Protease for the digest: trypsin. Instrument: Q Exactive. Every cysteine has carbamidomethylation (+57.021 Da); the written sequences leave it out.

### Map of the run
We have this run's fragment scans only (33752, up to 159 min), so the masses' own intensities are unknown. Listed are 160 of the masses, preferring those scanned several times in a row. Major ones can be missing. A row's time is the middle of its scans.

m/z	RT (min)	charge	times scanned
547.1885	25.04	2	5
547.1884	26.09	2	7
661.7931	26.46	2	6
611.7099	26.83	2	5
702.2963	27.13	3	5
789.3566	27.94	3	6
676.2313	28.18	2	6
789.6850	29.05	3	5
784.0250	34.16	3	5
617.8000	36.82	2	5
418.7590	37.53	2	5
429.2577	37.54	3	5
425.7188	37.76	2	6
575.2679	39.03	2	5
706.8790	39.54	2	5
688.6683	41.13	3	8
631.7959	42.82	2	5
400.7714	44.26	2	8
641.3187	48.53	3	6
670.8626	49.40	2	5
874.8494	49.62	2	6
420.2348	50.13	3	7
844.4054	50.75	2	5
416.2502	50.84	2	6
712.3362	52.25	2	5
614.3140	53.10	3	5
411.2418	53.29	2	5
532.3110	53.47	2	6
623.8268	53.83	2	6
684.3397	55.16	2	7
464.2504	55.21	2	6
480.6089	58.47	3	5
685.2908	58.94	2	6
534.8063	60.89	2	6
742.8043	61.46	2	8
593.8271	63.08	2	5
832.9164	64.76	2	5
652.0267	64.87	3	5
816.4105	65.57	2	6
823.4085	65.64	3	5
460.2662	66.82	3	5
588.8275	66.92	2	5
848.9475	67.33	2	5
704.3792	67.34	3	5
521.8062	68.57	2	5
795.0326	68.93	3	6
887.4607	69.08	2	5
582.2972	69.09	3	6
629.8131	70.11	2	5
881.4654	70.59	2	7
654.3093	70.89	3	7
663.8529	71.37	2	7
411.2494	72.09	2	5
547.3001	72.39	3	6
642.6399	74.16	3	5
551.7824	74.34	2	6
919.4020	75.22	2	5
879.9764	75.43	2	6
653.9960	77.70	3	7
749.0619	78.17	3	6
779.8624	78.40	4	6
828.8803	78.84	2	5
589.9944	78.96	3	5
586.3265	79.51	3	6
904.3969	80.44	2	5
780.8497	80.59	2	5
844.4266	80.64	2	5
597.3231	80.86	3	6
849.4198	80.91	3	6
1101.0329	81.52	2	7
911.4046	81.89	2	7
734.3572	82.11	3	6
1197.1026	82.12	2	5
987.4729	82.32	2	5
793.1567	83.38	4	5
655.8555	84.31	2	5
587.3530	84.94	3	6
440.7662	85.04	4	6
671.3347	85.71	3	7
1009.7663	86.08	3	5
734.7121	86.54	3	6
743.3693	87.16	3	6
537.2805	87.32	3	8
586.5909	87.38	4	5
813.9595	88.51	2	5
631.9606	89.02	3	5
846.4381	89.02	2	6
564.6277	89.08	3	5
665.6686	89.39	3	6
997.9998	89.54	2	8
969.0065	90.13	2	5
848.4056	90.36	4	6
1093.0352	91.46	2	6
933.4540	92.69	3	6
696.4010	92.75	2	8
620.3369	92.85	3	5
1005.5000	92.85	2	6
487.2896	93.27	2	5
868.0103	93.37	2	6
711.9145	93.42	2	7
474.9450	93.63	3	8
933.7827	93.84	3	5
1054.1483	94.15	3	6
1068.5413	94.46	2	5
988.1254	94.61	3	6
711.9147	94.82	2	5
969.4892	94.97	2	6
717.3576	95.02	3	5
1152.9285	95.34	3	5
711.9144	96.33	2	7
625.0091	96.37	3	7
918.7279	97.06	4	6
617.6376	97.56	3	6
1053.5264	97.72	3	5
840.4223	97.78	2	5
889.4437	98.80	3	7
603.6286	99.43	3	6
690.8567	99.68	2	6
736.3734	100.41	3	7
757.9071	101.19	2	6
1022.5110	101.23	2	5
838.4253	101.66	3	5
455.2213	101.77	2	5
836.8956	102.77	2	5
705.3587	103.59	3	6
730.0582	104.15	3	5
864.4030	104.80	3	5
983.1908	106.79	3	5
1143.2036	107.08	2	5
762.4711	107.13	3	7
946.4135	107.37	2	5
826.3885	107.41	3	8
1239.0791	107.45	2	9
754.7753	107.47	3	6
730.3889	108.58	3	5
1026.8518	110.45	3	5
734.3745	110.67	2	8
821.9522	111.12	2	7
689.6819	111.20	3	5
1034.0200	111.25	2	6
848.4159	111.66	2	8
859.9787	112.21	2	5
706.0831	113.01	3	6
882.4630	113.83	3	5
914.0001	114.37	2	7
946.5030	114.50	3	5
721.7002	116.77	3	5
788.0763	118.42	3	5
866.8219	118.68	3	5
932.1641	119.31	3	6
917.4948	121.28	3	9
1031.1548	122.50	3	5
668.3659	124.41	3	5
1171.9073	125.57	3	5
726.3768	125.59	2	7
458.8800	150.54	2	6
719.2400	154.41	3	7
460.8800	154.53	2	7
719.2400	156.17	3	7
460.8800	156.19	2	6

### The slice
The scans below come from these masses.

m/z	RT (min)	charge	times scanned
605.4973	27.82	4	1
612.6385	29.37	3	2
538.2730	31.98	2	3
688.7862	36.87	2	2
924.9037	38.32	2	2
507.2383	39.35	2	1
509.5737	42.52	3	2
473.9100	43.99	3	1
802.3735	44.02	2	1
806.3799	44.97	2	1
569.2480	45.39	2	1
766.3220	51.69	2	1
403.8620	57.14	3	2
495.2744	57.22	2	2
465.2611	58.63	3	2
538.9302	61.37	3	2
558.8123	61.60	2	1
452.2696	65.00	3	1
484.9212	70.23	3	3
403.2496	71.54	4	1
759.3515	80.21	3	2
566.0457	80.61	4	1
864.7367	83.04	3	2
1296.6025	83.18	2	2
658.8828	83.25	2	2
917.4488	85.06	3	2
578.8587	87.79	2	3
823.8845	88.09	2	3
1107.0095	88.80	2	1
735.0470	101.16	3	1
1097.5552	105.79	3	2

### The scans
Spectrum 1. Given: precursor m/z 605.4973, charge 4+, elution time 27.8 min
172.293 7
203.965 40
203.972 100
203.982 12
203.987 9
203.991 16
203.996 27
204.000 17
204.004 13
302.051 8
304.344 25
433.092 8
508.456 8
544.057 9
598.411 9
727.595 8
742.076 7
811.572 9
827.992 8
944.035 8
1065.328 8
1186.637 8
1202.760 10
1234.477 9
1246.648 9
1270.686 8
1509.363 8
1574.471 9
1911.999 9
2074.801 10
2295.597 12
Assigned peaks: none
First choice: unidentified

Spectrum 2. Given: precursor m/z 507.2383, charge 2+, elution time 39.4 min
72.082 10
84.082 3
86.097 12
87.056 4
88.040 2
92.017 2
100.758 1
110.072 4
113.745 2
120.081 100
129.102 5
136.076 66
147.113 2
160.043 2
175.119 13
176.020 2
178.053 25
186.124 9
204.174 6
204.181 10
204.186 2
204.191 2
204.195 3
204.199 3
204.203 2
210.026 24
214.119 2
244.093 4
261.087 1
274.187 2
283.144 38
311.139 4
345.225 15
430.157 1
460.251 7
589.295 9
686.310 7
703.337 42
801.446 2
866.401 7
Assigned peaks:
m/z 175.12: y1
m/z 274.19: y2
m/z 345.23: y3
m/z 460.25: y4
m/z 589.30: y5
m/z 703.34: y6
m/z 866.40: y7
m/z 311.14: b2
m/z 686.31: y6-17
m/z 283.14: a2
m/z 244.09: int. NE
m/z 430.16: int. NEDA
m/z 72.08: imm V
m/z 87.06: imm N
m/z 88.04: imm D
m/z 120.08: imm F
m/z 136.08: imm Y
First choice: FYNEDAVR (99%)

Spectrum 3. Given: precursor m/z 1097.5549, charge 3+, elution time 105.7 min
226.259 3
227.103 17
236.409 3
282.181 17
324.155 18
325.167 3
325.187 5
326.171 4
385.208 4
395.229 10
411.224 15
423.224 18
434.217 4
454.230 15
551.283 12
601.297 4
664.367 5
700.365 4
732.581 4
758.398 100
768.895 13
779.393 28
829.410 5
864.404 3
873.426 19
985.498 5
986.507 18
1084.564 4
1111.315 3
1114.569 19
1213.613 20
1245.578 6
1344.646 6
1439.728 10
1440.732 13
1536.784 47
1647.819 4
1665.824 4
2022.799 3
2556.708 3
Assigned peaks:
m/z 434.22: y3
m/z 758.40: y6
m/z 873.43: y7
m/z 986.51: y8
m/z 1114.57: y9
m/z 1439.73: y12
m/z 1536.78: y13
m/z 768.90: y13^2+
m/z 1665.82: y14
m/z 385.21: b4
m/z 985.50: b9
m/z 1084.56: b10
m/z 1213.61: b11
m/z 1344.65: b12
m/z 1647.82: y14-18
m/z 227.10: int. EP
m/z 282.18: int. PAL
m/z 324.16: int. EPP
m/z 325.19: int. PNL
m/z 326.17: int. PEV
m/z 411.22: int. PALE
m/z 423.22: int. PPEV
m/z 454.23: int. PNLE
m/z 551.28: int. PPEVQ
m/z 601.30: int. PNLEF
m/z 664.37: int. PPEVQL
m/z 700.37: int. PNLEFV
m/z 1440.73: y12 13C
First choice: LVGDPNLEFVEMPALEPPEVQLDPNLMQR (90%)

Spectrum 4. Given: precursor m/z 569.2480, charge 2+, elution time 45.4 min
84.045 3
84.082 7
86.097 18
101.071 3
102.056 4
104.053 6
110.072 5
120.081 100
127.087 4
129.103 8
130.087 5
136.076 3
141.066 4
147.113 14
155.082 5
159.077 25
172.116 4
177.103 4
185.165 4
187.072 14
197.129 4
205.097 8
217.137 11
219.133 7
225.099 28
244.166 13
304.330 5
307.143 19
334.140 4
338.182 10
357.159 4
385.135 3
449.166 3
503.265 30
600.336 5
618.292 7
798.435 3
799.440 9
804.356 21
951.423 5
Assigned peaks:
m/z 147.11: y1
m/z 307.14: y2
m/z 503.27: y4
m/z 618.29: y5
m/z 804.36: y7
m/z 951.42: y8
m/z 187.07: b2
m/z 334.14: b3
m/z 129.10: y1-18
m/z 130.09: y1-17
m/z 159.08: a2
m/z 177.10: int. FG-28
m/z 197.13: int. PV
m/z 205.10: int. FG
m/z 357.16: int. PVC
m/z 449.17: int. FGED
m/z 84.05: imm E-18
m/z 84.08: imm K-17
m/z 102.06: imm E
m/z 120.08: imm F
First choice: DAFGEDPVCK (99%)

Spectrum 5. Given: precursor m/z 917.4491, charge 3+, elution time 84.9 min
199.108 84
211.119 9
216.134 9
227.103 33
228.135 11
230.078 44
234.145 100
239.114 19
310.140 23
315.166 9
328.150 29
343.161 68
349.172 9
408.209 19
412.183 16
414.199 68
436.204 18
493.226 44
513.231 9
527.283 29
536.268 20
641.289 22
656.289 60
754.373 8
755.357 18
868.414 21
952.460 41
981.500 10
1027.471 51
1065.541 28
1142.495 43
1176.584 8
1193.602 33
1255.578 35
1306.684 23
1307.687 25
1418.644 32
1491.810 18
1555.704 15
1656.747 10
Assigned peaks:
m/z 234.15: y2
m/z 349.17: y3
m/z 436.20: y4
m/z 493.23: y5
m/z 656.29: y6
m/z 755.36: y7
m/z 1027.47: y10
m/z 1142.50: y11
m/z 1255.58: y12
m/z 1418.64: y13
m/z 1555.70: y14
m/z 1656.75: y15
m/z 199.11: b2
m/z 328.15: b3
m/z 513.23: b5
m/z 641.29: b6
m/z 754.37: b7
m/z 868.41: b8
m/z 981.50: b9
m/z 216.13: y2-18
m/z 310.14: b3-18
m/z 211.12: int. TH-28
m/z 227.10: int. PE
m/z 228.14: int. IN
m/z 239.11: int. TH
m/z 315.17: int. SQV
m/z 412.18: int. PEGQ
First choice: TPEGQQINIITHYLDGSQVYGSDSK (99%)

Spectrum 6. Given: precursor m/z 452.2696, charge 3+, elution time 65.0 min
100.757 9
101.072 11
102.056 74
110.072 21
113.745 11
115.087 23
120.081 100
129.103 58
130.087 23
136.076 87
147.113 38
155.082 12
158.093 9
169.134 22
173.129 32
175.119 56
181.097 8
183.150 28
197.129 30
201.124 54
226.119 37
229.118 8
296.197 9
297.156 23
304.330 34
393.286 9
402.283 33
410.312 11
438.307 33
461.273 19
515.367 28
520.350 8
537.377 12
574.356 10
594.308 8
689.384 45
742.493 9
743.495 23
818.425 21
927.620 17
Assigned peaks:
m/z 147.11: y1
m/z 461.27: y4
m/z 574.36: y5
m/z 689.38: y6
m/z 818.43: y7
m/z 438.31: b4
m/z 537.38: b5
m/z 129.10: y1-18
m/z 130.09: y1-17
m/z 520.35: b5-17
m/z 410.31: a4
m/z 102.06: imm E
First choice: KLPVVEDLNSIK (99%)

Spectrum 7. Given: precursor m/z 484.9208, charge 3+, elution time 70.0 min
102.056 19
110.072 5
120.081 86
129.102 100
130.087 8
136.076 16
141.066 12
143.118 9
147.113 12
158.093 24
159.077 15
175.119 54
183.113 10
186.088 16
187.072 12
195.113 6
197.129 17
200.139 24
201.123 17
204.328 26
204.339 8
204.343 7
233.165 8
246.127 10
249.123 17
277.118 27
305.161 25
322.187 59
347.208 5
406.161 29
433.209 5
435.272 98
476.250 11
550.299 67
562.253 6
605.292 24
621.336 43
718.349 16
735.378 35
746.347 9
Assigned peaks:
m/z 175.12: y1
m/z 322.19: y2
m/z 435.27: y3
m/z 550.30: y4
m/z 621.34: y5
m/z 735.38: y6
m/z 200.14: b2
m/z 347.21: b3
m/z 476.25: b4
m/z 605.29: b5
m/z 158.09: y1-17
m/z 305.16: y2-17
m/z 718.35: y6-17
m/z 183.11: b2-17
m/z 159.08: int. AD-28
m/z 186.09: int. NA
m/z 187.07: int. AD
m/z 249.12: int. FE-28
m/z 277.12: int. FE
m/z 406.16: int. FEE
m/z 102.06: imm E
m/z 120.08: imm F
First choice: AKFEEINADLFR (99%)

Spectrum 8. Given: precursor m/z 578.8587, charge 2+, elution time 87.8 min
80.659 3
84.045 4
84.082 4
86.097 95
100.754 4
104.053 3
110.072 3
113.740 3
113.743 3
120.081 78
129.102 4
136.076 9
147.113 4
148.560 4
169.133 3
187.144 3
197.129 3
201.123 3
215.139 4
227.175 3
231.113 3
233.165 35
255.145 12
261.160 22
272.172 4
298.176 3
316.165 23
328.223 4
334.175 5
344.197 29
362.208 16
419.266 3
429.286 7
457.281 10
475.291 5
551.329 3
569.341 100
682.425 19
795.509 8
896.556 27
Assigned peaks:
m/z 272.17: y2
m/z 569.34: y5
m/z 682.43: y6
m/z 795.51: y7
m/z 896.56: y8
m/z 261.16: b2
m/z 362.21: b3
m/z 475.29: b4
m/z 255.15: y2-17
m/z 551.33: y5-18
m/z 344.20: b3-18
m/z 457.28: b4-18
m/z 233.17: a2
m/z 187.14: int. TL-28
m/z 197.13: int. TL-18
m/z 201.12: int. SI
m/z 215.14: int. TL
m/z 227.18: int. LI
m/z 298.18: int. IPS
m/z 328.22: int. TLI
m/z 86.10: imm L/I
m/z 120.08: imm F
First choice: IFTLIPSIPR (99%)

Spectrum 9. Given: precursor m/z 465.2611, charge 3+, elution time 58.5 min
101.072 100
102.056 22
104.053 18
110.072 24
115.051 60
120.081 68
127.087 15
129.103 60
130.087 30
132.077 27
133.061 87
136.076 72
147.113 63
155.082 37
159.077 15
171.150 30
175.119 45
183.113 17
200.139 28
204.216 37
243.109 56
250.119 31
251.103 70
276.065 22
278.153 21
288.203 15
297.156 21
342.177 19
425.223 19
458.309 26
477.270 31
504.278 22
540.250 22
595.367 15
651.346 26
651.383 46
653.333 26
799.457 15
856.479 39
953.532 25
Assigned peaks:
m/z 175.12: y1
m/z 288.20: y2
m/z 458.31: y4
m/z 595.37: y5
m/z 799.46: y7
m/z 856.48: y8
m/z 953.53: y9
m/z 477.27: y9^2+
m/z 115.05: b2
m/z 243.11: b3
m/z 342.18: b4
m/z 101.07: imm Q
m/z 110.07: imm H
m/z 120.08: imm F
First choice: GGQVVPGFGHAVLR (99%)

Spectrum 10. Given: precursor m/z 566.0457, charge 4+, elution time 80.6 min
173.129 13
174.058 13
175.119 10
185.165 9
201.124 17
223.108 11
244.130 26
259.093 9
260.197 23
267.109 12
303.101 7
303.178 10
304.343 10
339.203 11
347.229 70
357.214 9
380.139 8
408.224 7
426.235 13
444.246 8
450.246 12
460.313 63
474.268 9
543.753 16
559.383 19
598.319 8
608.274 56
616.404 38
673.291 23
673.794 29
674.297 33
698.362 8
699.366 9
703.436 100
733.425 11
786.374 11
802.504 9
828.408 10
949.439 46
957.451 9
Assigned peaks:
m/z 260.20: y2
m/z 347.23: y3
m/z 460.31: y4
m/z 559.38: y5
m/z 616.40: y6
m/z 703.44: y7
m/z 802.50: y8
m/z 673.29: b6
m/z 786.37: b7
m/z 949.44: b8
m/z 543.75: b9^2+
m/z 608.27: b10^2+
m/z 673.79: b11^2+
m/z 173.13: int. IS-28
m/z 201.12: int. IS
m/z 244.13: int. VSG
m/z 267.11: int. HE
m/z 357.21: int. IVSG
m/z 674.30: b11^2+ 13C
First choice: TREGNDLYHEMIVSGVISLK (99%)

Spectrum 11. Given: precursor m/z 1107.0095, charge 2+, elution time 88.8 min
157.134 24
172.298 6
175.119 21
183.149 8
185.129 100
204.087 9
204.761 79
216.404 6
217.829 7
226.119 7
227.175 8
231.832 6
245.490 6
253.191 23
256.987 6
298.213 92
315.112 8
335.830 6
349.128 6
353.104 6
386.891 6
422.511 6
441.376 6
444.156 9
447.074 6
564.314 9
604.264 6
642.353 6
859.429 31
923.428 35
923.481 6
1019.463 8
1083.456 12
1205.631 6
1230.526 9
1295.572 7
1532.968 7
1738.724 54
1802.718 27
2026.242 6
Assigned peaks: none
First choice: unidentified

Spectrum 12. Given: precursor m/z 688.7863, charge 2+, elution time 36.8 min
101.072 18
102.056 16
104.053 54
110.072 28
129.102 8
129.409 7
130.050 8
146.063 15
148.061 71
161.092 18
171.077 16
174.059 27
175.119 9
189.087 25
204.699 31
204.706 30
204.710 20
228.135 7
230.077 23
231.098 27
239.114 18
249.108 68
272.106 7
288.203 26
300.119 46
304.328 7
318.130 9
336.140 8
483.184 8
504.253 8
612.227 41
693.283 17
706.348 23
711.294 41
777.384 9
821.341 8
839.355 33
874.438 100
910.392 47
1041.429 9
Assigned peaks:
m/z 148.06: y1
m/z 249.11: y2
m/z 336.14: y3
m/z 239.11: b2
m/z 483.18: b4
m/z 612.23: b5
m/z 711.29: b6
m/z 839.36: b7
m/z 910.39: b8
m/z 1041.43: b9
m/z 130.05: y1-18
m/z 231.10: y2-18
m/z 318.13: y3-18
m/z 693.28: b6-18
m/z 821.34: b7-18
m/z 161.09: int. ST-28
m/z 171.08: int. ST-18
m/z 189.09: int. ST
m/z 228.14: int. VQ
m/z 101.07: imm Q
m/z 102.06: imm E
m/z 104.05: imm M
m/z 110.07: imm H
First choice: HTDEEVQAMSTE (99%)

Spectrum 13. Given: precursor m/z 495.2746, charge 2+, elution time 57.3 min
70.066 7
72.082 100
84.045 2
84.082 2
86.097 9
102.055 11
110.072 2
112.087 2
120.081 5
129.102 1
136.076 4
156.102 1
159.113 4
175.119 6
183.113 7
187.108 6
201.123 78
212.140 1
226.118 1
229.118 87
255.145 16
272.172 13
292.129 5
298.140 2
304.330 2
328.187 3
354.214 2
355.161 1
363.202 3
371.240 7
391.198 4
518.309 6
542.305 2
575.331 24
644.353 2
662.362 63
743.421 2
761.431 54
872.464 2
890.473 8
Assigned peaks:
m/z 175.12: y1
m/z 272.17: y2
m/z 371.24: y3
m/z 518.31: y4
m/z 575.33: y5
m/z 662.36: y6
m/z 761.43: y7
m/z 890.47: y8
m/z 229.12: b2
m/z 328.19: b3
m/z 255.15: y2-17
m/z 354.21: y3-17
m/z 644.35: y6-18
m/z 743.42: y7-18
m/z 872.46: y8-18
m/z 201.12: a2
m/z 159.11: int. VS-28
m/z 187.11: int. VS
m/z 292.13: int. SGF
m/z 391.20: int. VSGF
m/z 70.07: imm P
m/z 72.08: imm V
m/z 84.05: imm E-18
m/z 102.06: imm E
m/z 112.09: imm R-17
m/z 120.08: imm F
First choice: VEVSGFVPR (99%)

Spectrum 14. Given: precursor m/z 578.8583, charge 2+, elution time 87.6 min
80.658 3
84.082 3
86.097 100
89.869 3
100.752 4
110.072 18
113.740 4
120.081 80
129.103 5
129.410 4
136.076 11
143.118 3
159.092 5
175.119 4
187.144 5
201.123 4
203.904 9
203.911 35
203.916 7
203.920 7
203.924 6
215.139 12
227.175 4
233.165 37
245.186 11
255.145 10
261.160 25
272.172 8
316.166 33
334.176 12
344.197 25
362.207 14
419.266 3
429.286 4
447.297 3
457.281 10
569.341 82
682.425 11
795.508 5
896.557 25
Same precursor as scan 8 and at about the same time. Shared peaks include scan 8's b2, b3, y2, y5, y6, y7 and y8.
Assigned peaks:
m/z 175.12: y1
m/z 272.17: y2
m/z 569.34: y5
m/z 682.43: y6
m/z 795.51: y7
m/z 896.56: y8
m/z 261.16: b2
m/z 362.21: b3
m/z 255.15: y2-17
m/z 344.20: b3-18
m/z 457.28: b4-18
m/z 233.17: a2
m/z 187.14: int. TL-28
m/z 201.12: int. SI
m/z 215.14: int. TL
m/z 227.18: int. LI
m/z 86.10: imm L/I
m/z 120.08: imm F
First choice: IFTLIPSIPR (99%)

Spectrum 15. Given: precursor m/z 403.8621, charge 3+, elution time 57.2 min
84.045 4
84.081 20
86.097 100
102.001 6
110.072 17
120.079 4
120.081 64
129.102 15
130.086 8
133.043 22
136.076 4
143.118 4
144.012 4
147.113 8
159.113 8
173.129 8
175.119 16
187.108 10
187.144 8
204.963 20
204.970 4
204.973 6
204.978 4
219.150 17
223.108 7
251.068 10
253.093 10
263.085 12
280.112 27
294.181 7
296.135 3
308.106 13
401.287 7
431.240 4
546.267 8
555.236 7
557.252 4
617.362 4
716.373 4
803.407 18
Assigned peaks:
m/z 147.11: y1
m/z 294.18: y2
m/z 431.24: y3
m/z 546.27: y4
m/z 716.37: y6
m/z 803.41: y7
m/z 308.11: b2
m/z 129.10: y1-18
m/z 130.09: y1-17
m/z 133.04: a1
m/z 280.11: a2
m/z 159.11: int. VS-28
m/z 187.11: int. VS
m/z 253.09: int. DH
m/z 84.08: imm K-17
m/z 86.10: imm L/I
m/z 110.07: imm H
m/z 120.08: imm F
First choice: CFVSGIDHFK (99%)

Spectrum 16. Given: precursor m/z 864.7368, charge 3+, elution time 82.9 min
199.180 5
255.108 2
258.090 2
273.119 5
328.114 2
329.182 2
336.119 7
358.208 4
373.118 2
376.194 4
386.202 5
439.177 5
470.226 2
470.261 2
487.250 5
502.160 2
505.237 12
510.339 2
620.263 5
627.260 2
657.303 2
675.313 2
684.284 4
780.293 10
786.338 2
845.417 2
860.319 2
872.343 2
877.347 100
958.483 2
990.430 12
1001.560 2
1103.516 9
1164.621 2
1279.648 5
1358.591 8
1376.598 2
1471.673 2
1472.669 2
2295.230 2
Assigned peaks:
m/z 376.19: y3
m/z 505.24: y4
m/z 620.26: y5
m/z 780.29: y6
m/z 877.35: y7
m/z 439.18: y7^2+
m/z 990.43: y8
m/z 1103.52: y9
m/z 273.12: b3
m/z 386.20: b4
m/z 487.25: b5
m/z 675.31: b7
m/z 845.42: b9
m/z 1376.60: b14
m/z 860.32: y7-17
m/z 255.11: b3-18
m/z 470.23: b5-17
m/z 657.30: b7-18
m/z 1358.59: b14-18
m/z 1471.67: b15-18
m/z 1472.67: b15-17
m/z 358.21: a4
m/z 258.09: int. PC
m/z 329.18: int. TNL
m/z 373.12: int. PCD
m/z 502.16: int. PCDE
First choice: GTNLTGMGLGEDETILIPCDENSR (99%)

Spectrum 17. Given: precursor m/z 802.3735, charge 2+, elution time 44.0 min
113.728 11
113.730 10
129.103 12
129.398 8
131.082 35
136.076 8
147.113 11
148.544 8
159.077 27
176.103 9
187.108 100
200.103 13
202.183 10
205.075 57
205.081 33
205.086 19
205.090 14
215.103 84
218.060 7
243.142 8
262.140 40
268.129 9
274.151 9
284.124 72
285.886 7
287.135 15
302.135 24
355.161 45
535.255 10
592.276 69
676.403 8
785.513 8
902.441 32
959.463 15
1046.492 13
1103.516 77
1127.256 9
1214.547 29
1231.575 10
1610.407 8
Assigned peaks:
m/z 147.11: y1
m/z 262.14: y2
m/z 535.26: y4
m/z 592.28: y5
m/z 902.44: y8
m/z 959.46: y9
m/z 1046.49: y10
m/z 1103.52: y11
m/z 1231.58: y12
m/z 215.10: b2
m/z 302.14: b3
m/z 129.10: y1-18
m/z 1214.55: y12-17
m/z 284.12: b3-18
m/z 355.16: b4-18
m/z 187.11: a2
m/z 131.08: int. SA-28
m/z 159.08: int. SA
m/z 200.10: int. AQ
m/z 218.06: int. GC
m/z 287.14: int. SAQ
First choice: DVSAQGSGPNVGCIDK (99%)

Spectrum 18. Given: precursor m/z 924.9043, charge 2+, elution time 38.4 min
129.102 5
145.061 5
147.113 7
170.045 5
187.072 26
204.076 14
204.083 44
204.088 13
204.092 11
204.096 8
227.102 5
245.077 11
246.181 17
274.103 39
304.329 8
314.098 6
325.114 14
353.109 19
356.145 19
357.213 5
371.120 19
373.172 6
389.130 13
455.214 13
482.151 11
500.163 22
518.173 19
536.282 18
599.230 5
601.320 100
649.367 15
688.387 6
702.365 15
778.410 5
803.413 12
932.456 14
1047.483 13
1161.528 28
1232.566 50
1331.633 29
Assigned peaks:
m/z 147.11: y1
m/z 246.18: y2
m/z 601.32: y5
m/z 702.37: y6
m/z 803.41: y7
m/z 932.46: y8
m/z 1047.48: y9
m/z 1161.53: y10
m/z 1232.57: y11
m/z 1331.63: y12
m/z 245.08: b2
m/z 389.13: b4
m/z 518.17: b5
m/z 129.10: y1-18
m/z 357.21: y3-18
m/z 314.10: b3-18
m/z 371.12: b4-18
m/z 500.16: b5-18
m/z 599.23: b6-18
m/z 145.06: int. SG
m/z 187.07: int. GE
m/z 227.10: int. PE
m/z 274.10: int. SGE
m/z 356.15: int. PEE
m/z 373.17: int. SGEV
m/z 455.21: int. PEEV
First choice: EDSGEVANDETTPEEVK (99%)

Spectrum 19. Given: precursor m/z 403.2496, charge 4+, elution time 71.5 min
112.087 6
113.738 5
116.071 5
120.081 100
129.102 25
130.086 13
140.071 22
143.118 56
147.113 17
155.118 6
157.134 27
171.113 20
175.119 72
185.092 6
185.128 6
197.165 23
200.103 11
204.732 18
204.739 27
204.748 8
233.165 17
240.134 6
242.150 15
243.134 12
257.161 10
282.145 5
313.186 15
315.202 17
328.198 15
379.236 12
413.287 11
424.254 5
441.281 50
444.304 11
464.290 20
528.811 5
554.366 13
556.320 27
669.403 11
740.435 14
Assigned peaks:
m/z 175.12: y1
m/z 444.30: y3
m/z 379.24: y6^2+
m/z 464.29: y8^2+
m/z 528.81: y9^2+
m/z 257.16: b2
m/z 328.20: b3
m/z 441.28: b4
m/z 554.37: b5
m/z 740.44: b7
m/z 556.32: y4-17
m/z 669.40: y5-17
m/z 240.13: b2-17
m/z 120.08: b2-18^2+
m/z 424.25: b4-17
m/z 413.29: a4
m/z 143.12: int. GL-28
m/z 157.13: int. AI-28
m/z 171.11: int. GL
m/z 185.13: int. AI
m/z 200.10: int. QA
m/z 242.15: int. GLA
m/z 243.13: int. LE
m/z 313.19: int. QAI
m/z 112.09: imm R-17
First choice: KQAILEGLAIELRR (99%)

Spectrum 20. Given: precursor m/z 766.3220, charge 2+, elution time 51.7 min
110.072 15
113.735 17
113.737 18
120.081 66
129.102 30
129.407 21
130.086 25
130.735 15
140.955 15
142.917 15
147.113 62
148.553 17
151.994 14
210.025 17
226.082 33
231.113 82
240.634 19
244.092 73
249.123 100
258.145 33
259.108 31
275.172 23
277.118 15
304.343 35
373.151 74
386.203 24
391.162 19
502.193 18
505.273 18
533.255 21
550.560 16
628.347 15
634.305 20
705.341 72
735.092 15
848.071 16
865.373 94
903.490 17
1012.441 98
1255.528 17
Assigned peaks:
m/z 147.11: y1
m/z 275.17: y2
m/z 533.26: y4
m/z 634.31: y5
m/z 705.34: y6
m/z 865.37: y7
m/z 1012.44: y8
m/z 1255.53: y10
m/z 277.12: b2
m/z 391.16: b3
m/z 129.10: y1-18
m/z 130.09: y1-17
m/z 258.15: y2-17
m/z 386.20: y3-18
m/z 259.11: b2-18
m/z 373.15: b3-18
m/z 502.19: b4-18
m/z 249.12: a2
m/z 226.08: int. NE-18
m/z 244.09: int. NE
m/z 120.08: imm F
First choice: EFNEFCATEEQK (99%)

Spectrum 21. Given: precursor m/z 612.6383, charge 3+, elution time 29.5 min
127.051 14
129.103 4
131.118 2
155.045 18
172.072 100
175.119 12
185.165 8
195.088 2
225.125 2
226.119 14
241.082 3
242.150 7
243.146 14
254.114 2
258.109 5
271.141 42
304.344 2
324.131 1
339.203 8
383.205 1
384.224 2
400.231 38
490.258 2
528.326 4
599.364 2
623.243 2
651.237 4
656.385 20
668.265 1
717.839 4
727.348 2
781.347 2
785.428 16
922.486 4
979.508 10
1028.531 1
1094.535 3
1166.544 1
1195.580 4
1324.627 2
Assigned peaks:
m/z 175.12: y1
m/z 400.23: y3
m/z 528.33: y4
m/z 599.36: y5
m/z 656.39: y6
m/z 785.43: y7
m/z 922.49: y8
m/z 979.51: y9
m/z 490.26: y9^2+
m/z 1094.54: y10
m/z 1195.58: y11
m/z 1324.63: y12
m/z 172.07: b2
m/z 271.14: b3
m/z 384.22: b4
m/z 383.21: y3-17
m/z 717.84: y13-18^2+
m/z 155.05: b2-17
m/z 254.11: b3-17
m/z 243.15: a3
m/z 195.09: int. GH
m/z 226.12: int. PQ
m/z 242.15: int. IQ
m/z 258.11: int. QE
m/z 324.13: int. GHE
First choice: GNVIQETDGHEGAKPQR (99%)

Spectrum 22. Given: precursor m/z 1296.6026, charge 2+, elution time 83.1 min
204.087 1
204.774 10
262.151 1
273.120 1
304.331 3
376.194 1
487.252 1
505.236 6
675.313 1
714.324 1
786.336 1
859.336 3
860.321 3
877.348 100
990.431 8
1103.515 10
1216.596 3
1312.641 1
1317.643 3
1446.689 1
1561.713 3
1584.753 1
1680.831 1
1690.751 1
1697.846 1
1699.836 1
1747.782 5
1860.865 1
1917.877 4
Same neutral mass as scan 16, in a different charge state and at about the same time. The peaks in common include scan 16's b3, b5, b7, y3, y4, y7, y8 and y9.
Assigned peaks:
m/z 262.15: y2
m/z 376.19: y3
m/z 505.24: y4
m/z 877.35: y7
m/z 990.43: y8
m/z 1103.52: y9
m/z 1216.60: y10
m/z 1317.64: y11
m/z 1446.69: y12
m/z 1561.71: y13
m/z 1690.75: y14
m/z 1747.78: y15
m/z 1860.87: y16
m/z 1917.88: y17
m/z 273.12: b3
m/z 487.25: b5
m/z 675.31: b7
m/z 859.34: y7-18
m/z 860.32: y7-17
m/z 714.32: b8-18
m/z 1584.75: b16-18
m/z 1697.85: b17-18
First choice: GTNLTGMGLGEDETILIPCDENSR (99%)

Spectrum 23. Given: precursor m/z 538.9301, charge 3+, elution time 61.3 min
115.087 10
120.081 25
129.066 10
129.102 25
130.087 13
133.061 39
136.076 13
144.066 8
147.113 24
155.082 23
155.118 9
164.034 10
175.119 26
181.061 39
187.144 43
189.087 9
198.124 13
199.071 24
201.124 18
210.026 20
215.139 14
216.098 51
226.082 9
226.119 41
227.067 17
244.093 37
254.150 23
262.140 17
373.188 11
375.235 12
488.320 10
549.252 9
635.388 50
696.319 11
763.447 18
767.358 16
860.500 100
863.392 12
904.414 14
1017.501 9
Assigned peaks: none
First choice: unidentified

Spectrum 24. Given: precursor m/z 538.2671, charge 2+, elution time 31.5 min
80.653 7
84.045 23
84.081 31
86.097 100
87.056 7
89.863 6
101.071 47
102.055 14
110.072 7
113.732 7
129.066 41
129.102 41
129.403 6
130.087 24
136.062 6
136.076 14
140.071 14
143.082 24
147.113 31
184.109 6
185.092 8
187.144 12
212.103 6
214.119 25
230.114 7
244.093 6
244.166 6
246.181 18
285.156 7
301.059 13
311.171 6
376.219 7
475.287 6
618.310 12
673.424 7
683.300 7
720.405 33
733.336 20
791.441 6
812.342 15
Assigned peaks:
m/z 147.11: y1
m/z 246.18: y2
m/z 618.31: y5
m/z 733.34: y6
m/z 230.11: b2
m/z 129.10: y1-18
m/z 130.09: y1-17
m/z 212.10: b2-18
m/z 683.30: b6-18
m/z 812.34: b7-18
m/z 101.07: a1
m/z 84.05: imm E-18
m/z 84.08: imm K-17
m/z 86.10: imm L/I
m/z 87.06: imm N
m/z 102.06: imm E
First choice: QTLDENEVK (99%)
Apparently also in the isolation window: GADSAVVVTQK, charge 2, m/z 537.79; its peaks: b2 129.07, b3 244.09, y3 376.22, y4 475.29, y6 673.42

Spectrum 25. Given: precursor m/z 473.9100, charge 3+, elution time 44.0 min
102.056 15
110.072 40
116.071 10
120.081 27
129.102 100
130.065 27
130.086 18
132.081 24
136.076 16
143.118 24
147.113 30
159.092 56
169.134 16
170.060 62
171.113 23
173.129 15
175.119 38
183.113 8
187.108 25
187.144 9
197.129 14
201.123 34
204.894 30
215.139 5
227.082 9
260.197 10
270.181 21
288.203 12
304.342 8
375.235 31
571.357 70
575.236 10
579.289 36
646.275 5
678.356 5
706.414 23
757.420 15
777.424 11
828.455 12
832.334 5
Assigned peaks:
m/z 175.12: y1
m/z 375.24: y3
m/z 571.36: y5
m/z 757.42: y7
m/z 828.46: y8
m/z 575.24: b5-17
m/z 646.28: b6-17
m/z 832.33: b8-17
m/z 110.07: imm H
m/z 159.09: imm W
First choice: WGPNHAADPVVTR (90%)

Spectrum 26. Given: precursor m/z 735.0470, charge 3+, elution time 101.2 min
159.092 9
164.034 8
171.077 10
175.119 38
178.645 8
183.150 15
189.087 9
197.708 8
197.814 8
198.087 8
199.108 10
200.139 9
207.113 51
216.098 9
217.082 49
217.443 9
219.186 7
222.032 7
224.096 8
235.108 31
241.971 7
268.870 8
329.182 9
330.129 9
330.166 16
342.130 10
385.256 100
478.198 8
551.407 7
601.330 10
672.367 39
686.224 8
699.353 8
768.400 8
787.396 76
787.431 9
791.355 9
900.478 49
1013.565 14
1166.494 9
Assigned peaks:
m/z 175.12: y1
m/z 385.26: y3
m/z 601.33: y5
m/z 672.37: y6
m/z 787.40: y7
m/z 900.48: y8
m/z 1013.57: y9
m/z 235.11: b2
m/z 791.36: b7
m/z 207.11: a2
m/z 189.09: int. TD-28
m/z 198.09: int. TN-18
m/z 216.10: int. TN
m/z 217.08: int. TD
m/z 329.18: int. TNL
m/z 330.13: int. EEA
First choice: AYEEANLIATNLLDATDPIR (90%)

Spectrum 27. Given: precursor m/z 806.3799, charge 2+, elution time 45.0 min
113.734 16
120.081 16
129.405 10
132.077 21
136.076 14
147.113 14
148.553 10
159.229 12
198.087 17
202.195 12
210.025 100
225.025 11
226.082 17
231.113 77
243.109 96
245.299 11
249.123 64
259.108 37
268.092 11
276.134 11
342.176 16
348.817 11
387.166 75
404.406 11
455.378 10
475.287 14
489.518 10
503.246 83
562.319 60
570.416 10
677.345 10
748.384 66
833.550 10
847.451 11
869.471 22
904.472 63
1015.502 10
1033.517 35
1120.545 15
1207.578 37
Assigned peaks:
m/z 147.11: y1
m/z 475.29: y5
m/z 562.32: y6
m/z 677.35: y7
m/z 748.38: y8
m/z 847.45: y9
m/z 904.47: y10
m/z 1033.52: y11
m/z 1120.55: y12
m/z 1207.58: y13
m/z 1015.50: y11-18
m/z 259.11: b2-18
m/z 387.17: b3-18
m/z 249.12: a2
m/z 276.13: int. FQ
m/z 120.08: imm F
First choice: EFQSSEGVADSGGTLK (99%)

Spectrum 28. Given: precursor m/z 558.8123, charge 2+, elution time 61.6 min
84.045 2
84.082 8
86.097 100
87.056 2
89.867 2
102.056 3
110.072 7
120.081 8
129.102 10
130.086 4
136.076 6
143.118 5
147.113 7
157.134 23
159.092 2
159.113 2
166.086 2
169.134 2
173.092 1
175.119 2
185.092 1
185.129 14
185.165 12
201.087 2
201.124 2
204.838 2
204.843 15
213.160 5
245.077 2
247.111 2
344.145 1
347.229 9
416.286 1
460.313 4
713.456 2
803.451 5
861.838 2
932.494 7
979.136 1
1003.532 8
Assigned peaks:
m/z 147.11: y1
m/z 347.23: y3
m/z 460.31: y4
m/z 803.45: y7
m/z 932.49: y8
m/z 1003.53: y9
m/z 185.13: b2
m/z 129.10: y1-18
m/z 130.09: y1-17
m/z 157.13: a2
m/z 173.09: int. AE-28
m/z 185.17: int. VL-28
m/z 201.09: int. AE
m/z 201.12: int. LS
m/z 213.16: int. VL
m/z 245.08: int. ED
m/z 344.15: int. DEV
m/z 84.05: imm E-18
m/z 84.08: imm K-17
m/z 86.10: imm L/I
m/z 102.06: imm E
First choice: IAEDEVLSLK (99%)

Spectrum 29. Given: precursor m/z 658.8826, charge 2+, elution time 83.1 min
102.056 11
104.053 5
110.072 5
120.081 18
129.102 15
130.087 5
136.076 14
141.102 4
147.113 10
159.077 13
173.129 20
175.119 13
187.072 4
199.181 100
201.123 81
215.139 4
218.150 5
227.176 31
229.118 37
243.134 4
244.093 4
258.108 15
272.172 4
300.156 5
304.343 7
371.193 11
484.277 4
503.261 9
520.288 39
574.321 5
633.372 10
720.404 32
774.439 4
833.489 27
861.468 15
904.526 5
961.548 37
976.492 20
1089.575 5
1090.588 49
Assigned peaks:
m/z 175.12: y1
m/z 520.29: y4
m/z 633.37: y5
m/z 720.40: y6
m/z 833.49: y7
m/z 904.53: y8
m/z 961.55: y9
m/z 1090.59: y10
m/z 227.18: b2
m/z 484.28: b5
m/z 503.26: y4-17
m/z 199.18: a2
m/z 159.08: int. EG-28
m/z 173.13: int. LS-28
m/z 187.07: int. EG
m/z 201.12: int. LS
m/z 215.14: int. IE-28
m/z 243.13: int. IE
m/z 258.11: int. EGA
m/z 300.16: int. IEG
m/z 371.19: int. IEGA
m/z 102.06: imm E
m/z 120.08: imm F
First choice: LIEGALSIPTFR (99%)

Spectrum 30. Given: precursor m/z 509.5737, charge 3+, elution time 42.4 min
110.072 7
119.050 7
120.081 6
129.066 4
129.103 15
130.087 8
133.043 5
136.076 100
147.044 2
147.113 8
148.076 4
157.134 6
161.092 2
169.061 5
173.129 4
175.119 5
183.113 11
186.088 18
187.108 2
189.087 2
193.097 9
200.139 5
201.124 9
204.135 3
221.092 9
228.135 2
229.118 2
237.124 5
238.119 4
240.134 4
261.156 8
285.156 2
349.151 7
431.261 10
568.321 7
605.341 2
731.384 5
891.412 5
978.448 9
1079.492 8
Assigned peaks:
m/z 147.11: y1
m/z 204.14: y2
m/z 261.16: y3
m/z 431.26: y5
m/z 568.32: y6
m/z 731.38: y7
m/z 891.41: y8
m/z 978.45: y9
m/z 1079.49: y10
m/z 221.09: b2
m/z 349.15: b3
m/z 129.10: y1-18
m/z 130.09: y1-17
m/z 187.11: y2-17
m/z 193.10: a2
m/z 161.09: int. TS-28
m/z 173.13: int. VT-28
m/z 183.11: int. VT-18
m/z 186.09: int. GQ
m/z 189.09: int. TS
m/z 200.14: int. QV-28
m/z 201.12: int. VT
m/z 228.14: int. QV
m/z 285.16: int. GQV
m/z 110.07: imm H
m/z 133.04: imm C(cam)
m/z 136.08: imm Y
First choice: YGQVTSCYHGLGGK (99%)

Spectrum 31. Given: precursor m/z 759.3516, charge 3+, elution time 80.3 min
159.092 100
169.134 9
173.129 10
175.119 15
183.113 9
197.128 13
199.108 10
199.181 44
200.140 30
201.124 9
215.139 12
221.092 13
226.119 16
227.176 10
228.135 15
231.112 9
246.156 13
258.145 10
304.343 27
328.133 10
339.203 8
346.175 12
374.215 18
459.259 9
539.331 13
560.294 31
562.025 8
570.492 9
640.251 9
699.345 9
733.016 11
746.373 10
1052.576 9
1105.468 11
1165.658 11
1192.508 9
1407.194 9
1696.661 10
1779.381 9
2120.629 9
Assigned peaks:
m/z 175.12: y1
m/z 246.16: y2
m/z 374.22: y3
m/z 560.29: y4
m/z 746.37: y5
m/z 1105.47: y8
m/z 1192.51: y9
m/z 221.09: b2
m/z 699.35: b6
m/z 159.09: imm W
First choice: YGDILHVTNASDDEWWQAR (99%)

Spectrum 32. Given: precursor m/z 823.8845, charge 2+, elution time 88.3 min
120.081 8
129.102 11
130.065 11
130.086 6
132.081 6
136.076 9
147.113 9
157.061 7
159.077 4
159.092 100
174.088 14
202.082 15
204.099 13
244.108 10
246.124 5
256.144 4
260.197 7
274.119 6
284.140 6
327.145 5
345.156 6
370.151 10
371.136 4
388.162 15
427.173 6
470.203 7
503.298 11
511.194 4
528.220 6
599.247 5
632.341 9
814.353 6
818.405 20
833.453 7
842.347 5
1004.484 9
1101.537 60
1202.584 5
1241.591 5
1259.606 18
Assigned peaks:
m/z 147.11: y1
m/z 260.20: y2
m/z 503.30: y4
m/z 632.34: y5
m/z 818.41: y7
m/z 1004.48: y8
m/z 1101.54: y9
m/z 1202.58: y10
m/z 1259.61: y11
m/z 202.08: b2
m/z 388.16: b3
m/z 129.10: y1-18
m/z 130.09: y1-17
m/z 1241.59: y11-18
m/z 370.15: b3-18
m/z 371.14: b3-17
m/z 427.17: b4-18
m/z 528.22: b5-18
m/z 174.09: a2
m/z 159.08: int. GT
m/z 244.11: int. WG
m/z 246.12: int. SW-28
m/z 256.14: int. PW-28
m/z 274.12: int. SW
m/z 284.14: int. PW
m/z 327.15: int. WGT-18
m/z 345.16: int. WGT
m/z 470.20: int. PWGE
m/z 599.25: int. PWGEE
m/z 159.09: imm W
First choice: NSWGTPWGEEGWLK (99%)

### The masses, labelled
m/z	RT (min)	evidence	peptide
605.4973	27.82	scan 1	no label
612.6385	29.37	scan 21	GNVIQETDGHEGAKPQR
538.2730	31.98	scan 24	QTLDENEVK
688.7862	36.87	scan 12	HTDEEVQAMSTE
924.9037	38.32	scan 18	EDSGEVANDETTPEEVK
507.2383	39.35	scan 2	FYNEDAVR
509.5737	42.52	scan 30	YGQVTSCYHGLGGK
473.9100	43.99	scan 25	WGPNHAADPVVTR
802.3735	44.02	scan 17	DVSAQGSGPNVGCIDK
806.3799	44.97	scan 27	EFQSSEGVADSGGTLK
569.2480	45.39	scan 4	DAFGEDPVCK
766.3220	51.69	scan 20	EFNEFCATEEQK
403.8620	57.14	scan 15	CFVSGIDHFK
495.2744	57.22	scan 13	VEVSGFVPR
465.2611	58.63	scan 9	GGQVVPGFGHAVLR
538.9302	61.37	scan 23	no label
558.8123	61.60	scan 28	IAEDEVLSLK
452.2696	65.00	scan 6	KLPVVEDLNSIK
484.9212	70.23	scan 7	AKFEEINADLFR
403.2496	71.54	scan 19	KQAILEGLAIELRR
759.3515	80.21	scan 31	YGDILHVTNASDDEWWQAR
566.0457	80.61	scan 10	TREGNDLYHEMIVSGVISLK
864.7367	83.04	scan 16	GTNLTGMGLGEDETILIPCDENSR
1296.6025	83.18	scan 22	GTNLTGMGLGEDETILIPCDENSR
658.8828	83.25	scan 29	LIEGALSIPTFR
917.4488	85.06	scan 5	TPEGQQINIITHYLDGSQVYGSDSK
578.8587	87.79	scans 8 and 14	IFTLIPSIPR
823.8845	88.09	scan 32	NSWGTPWGEEGWLK
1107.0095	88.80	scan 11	no label
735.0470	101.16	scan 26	AYEEANLIATNLLDATDPIR
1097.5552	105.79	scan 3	LVGDPNLEFVEMPALEPPEVQLDPNLMQR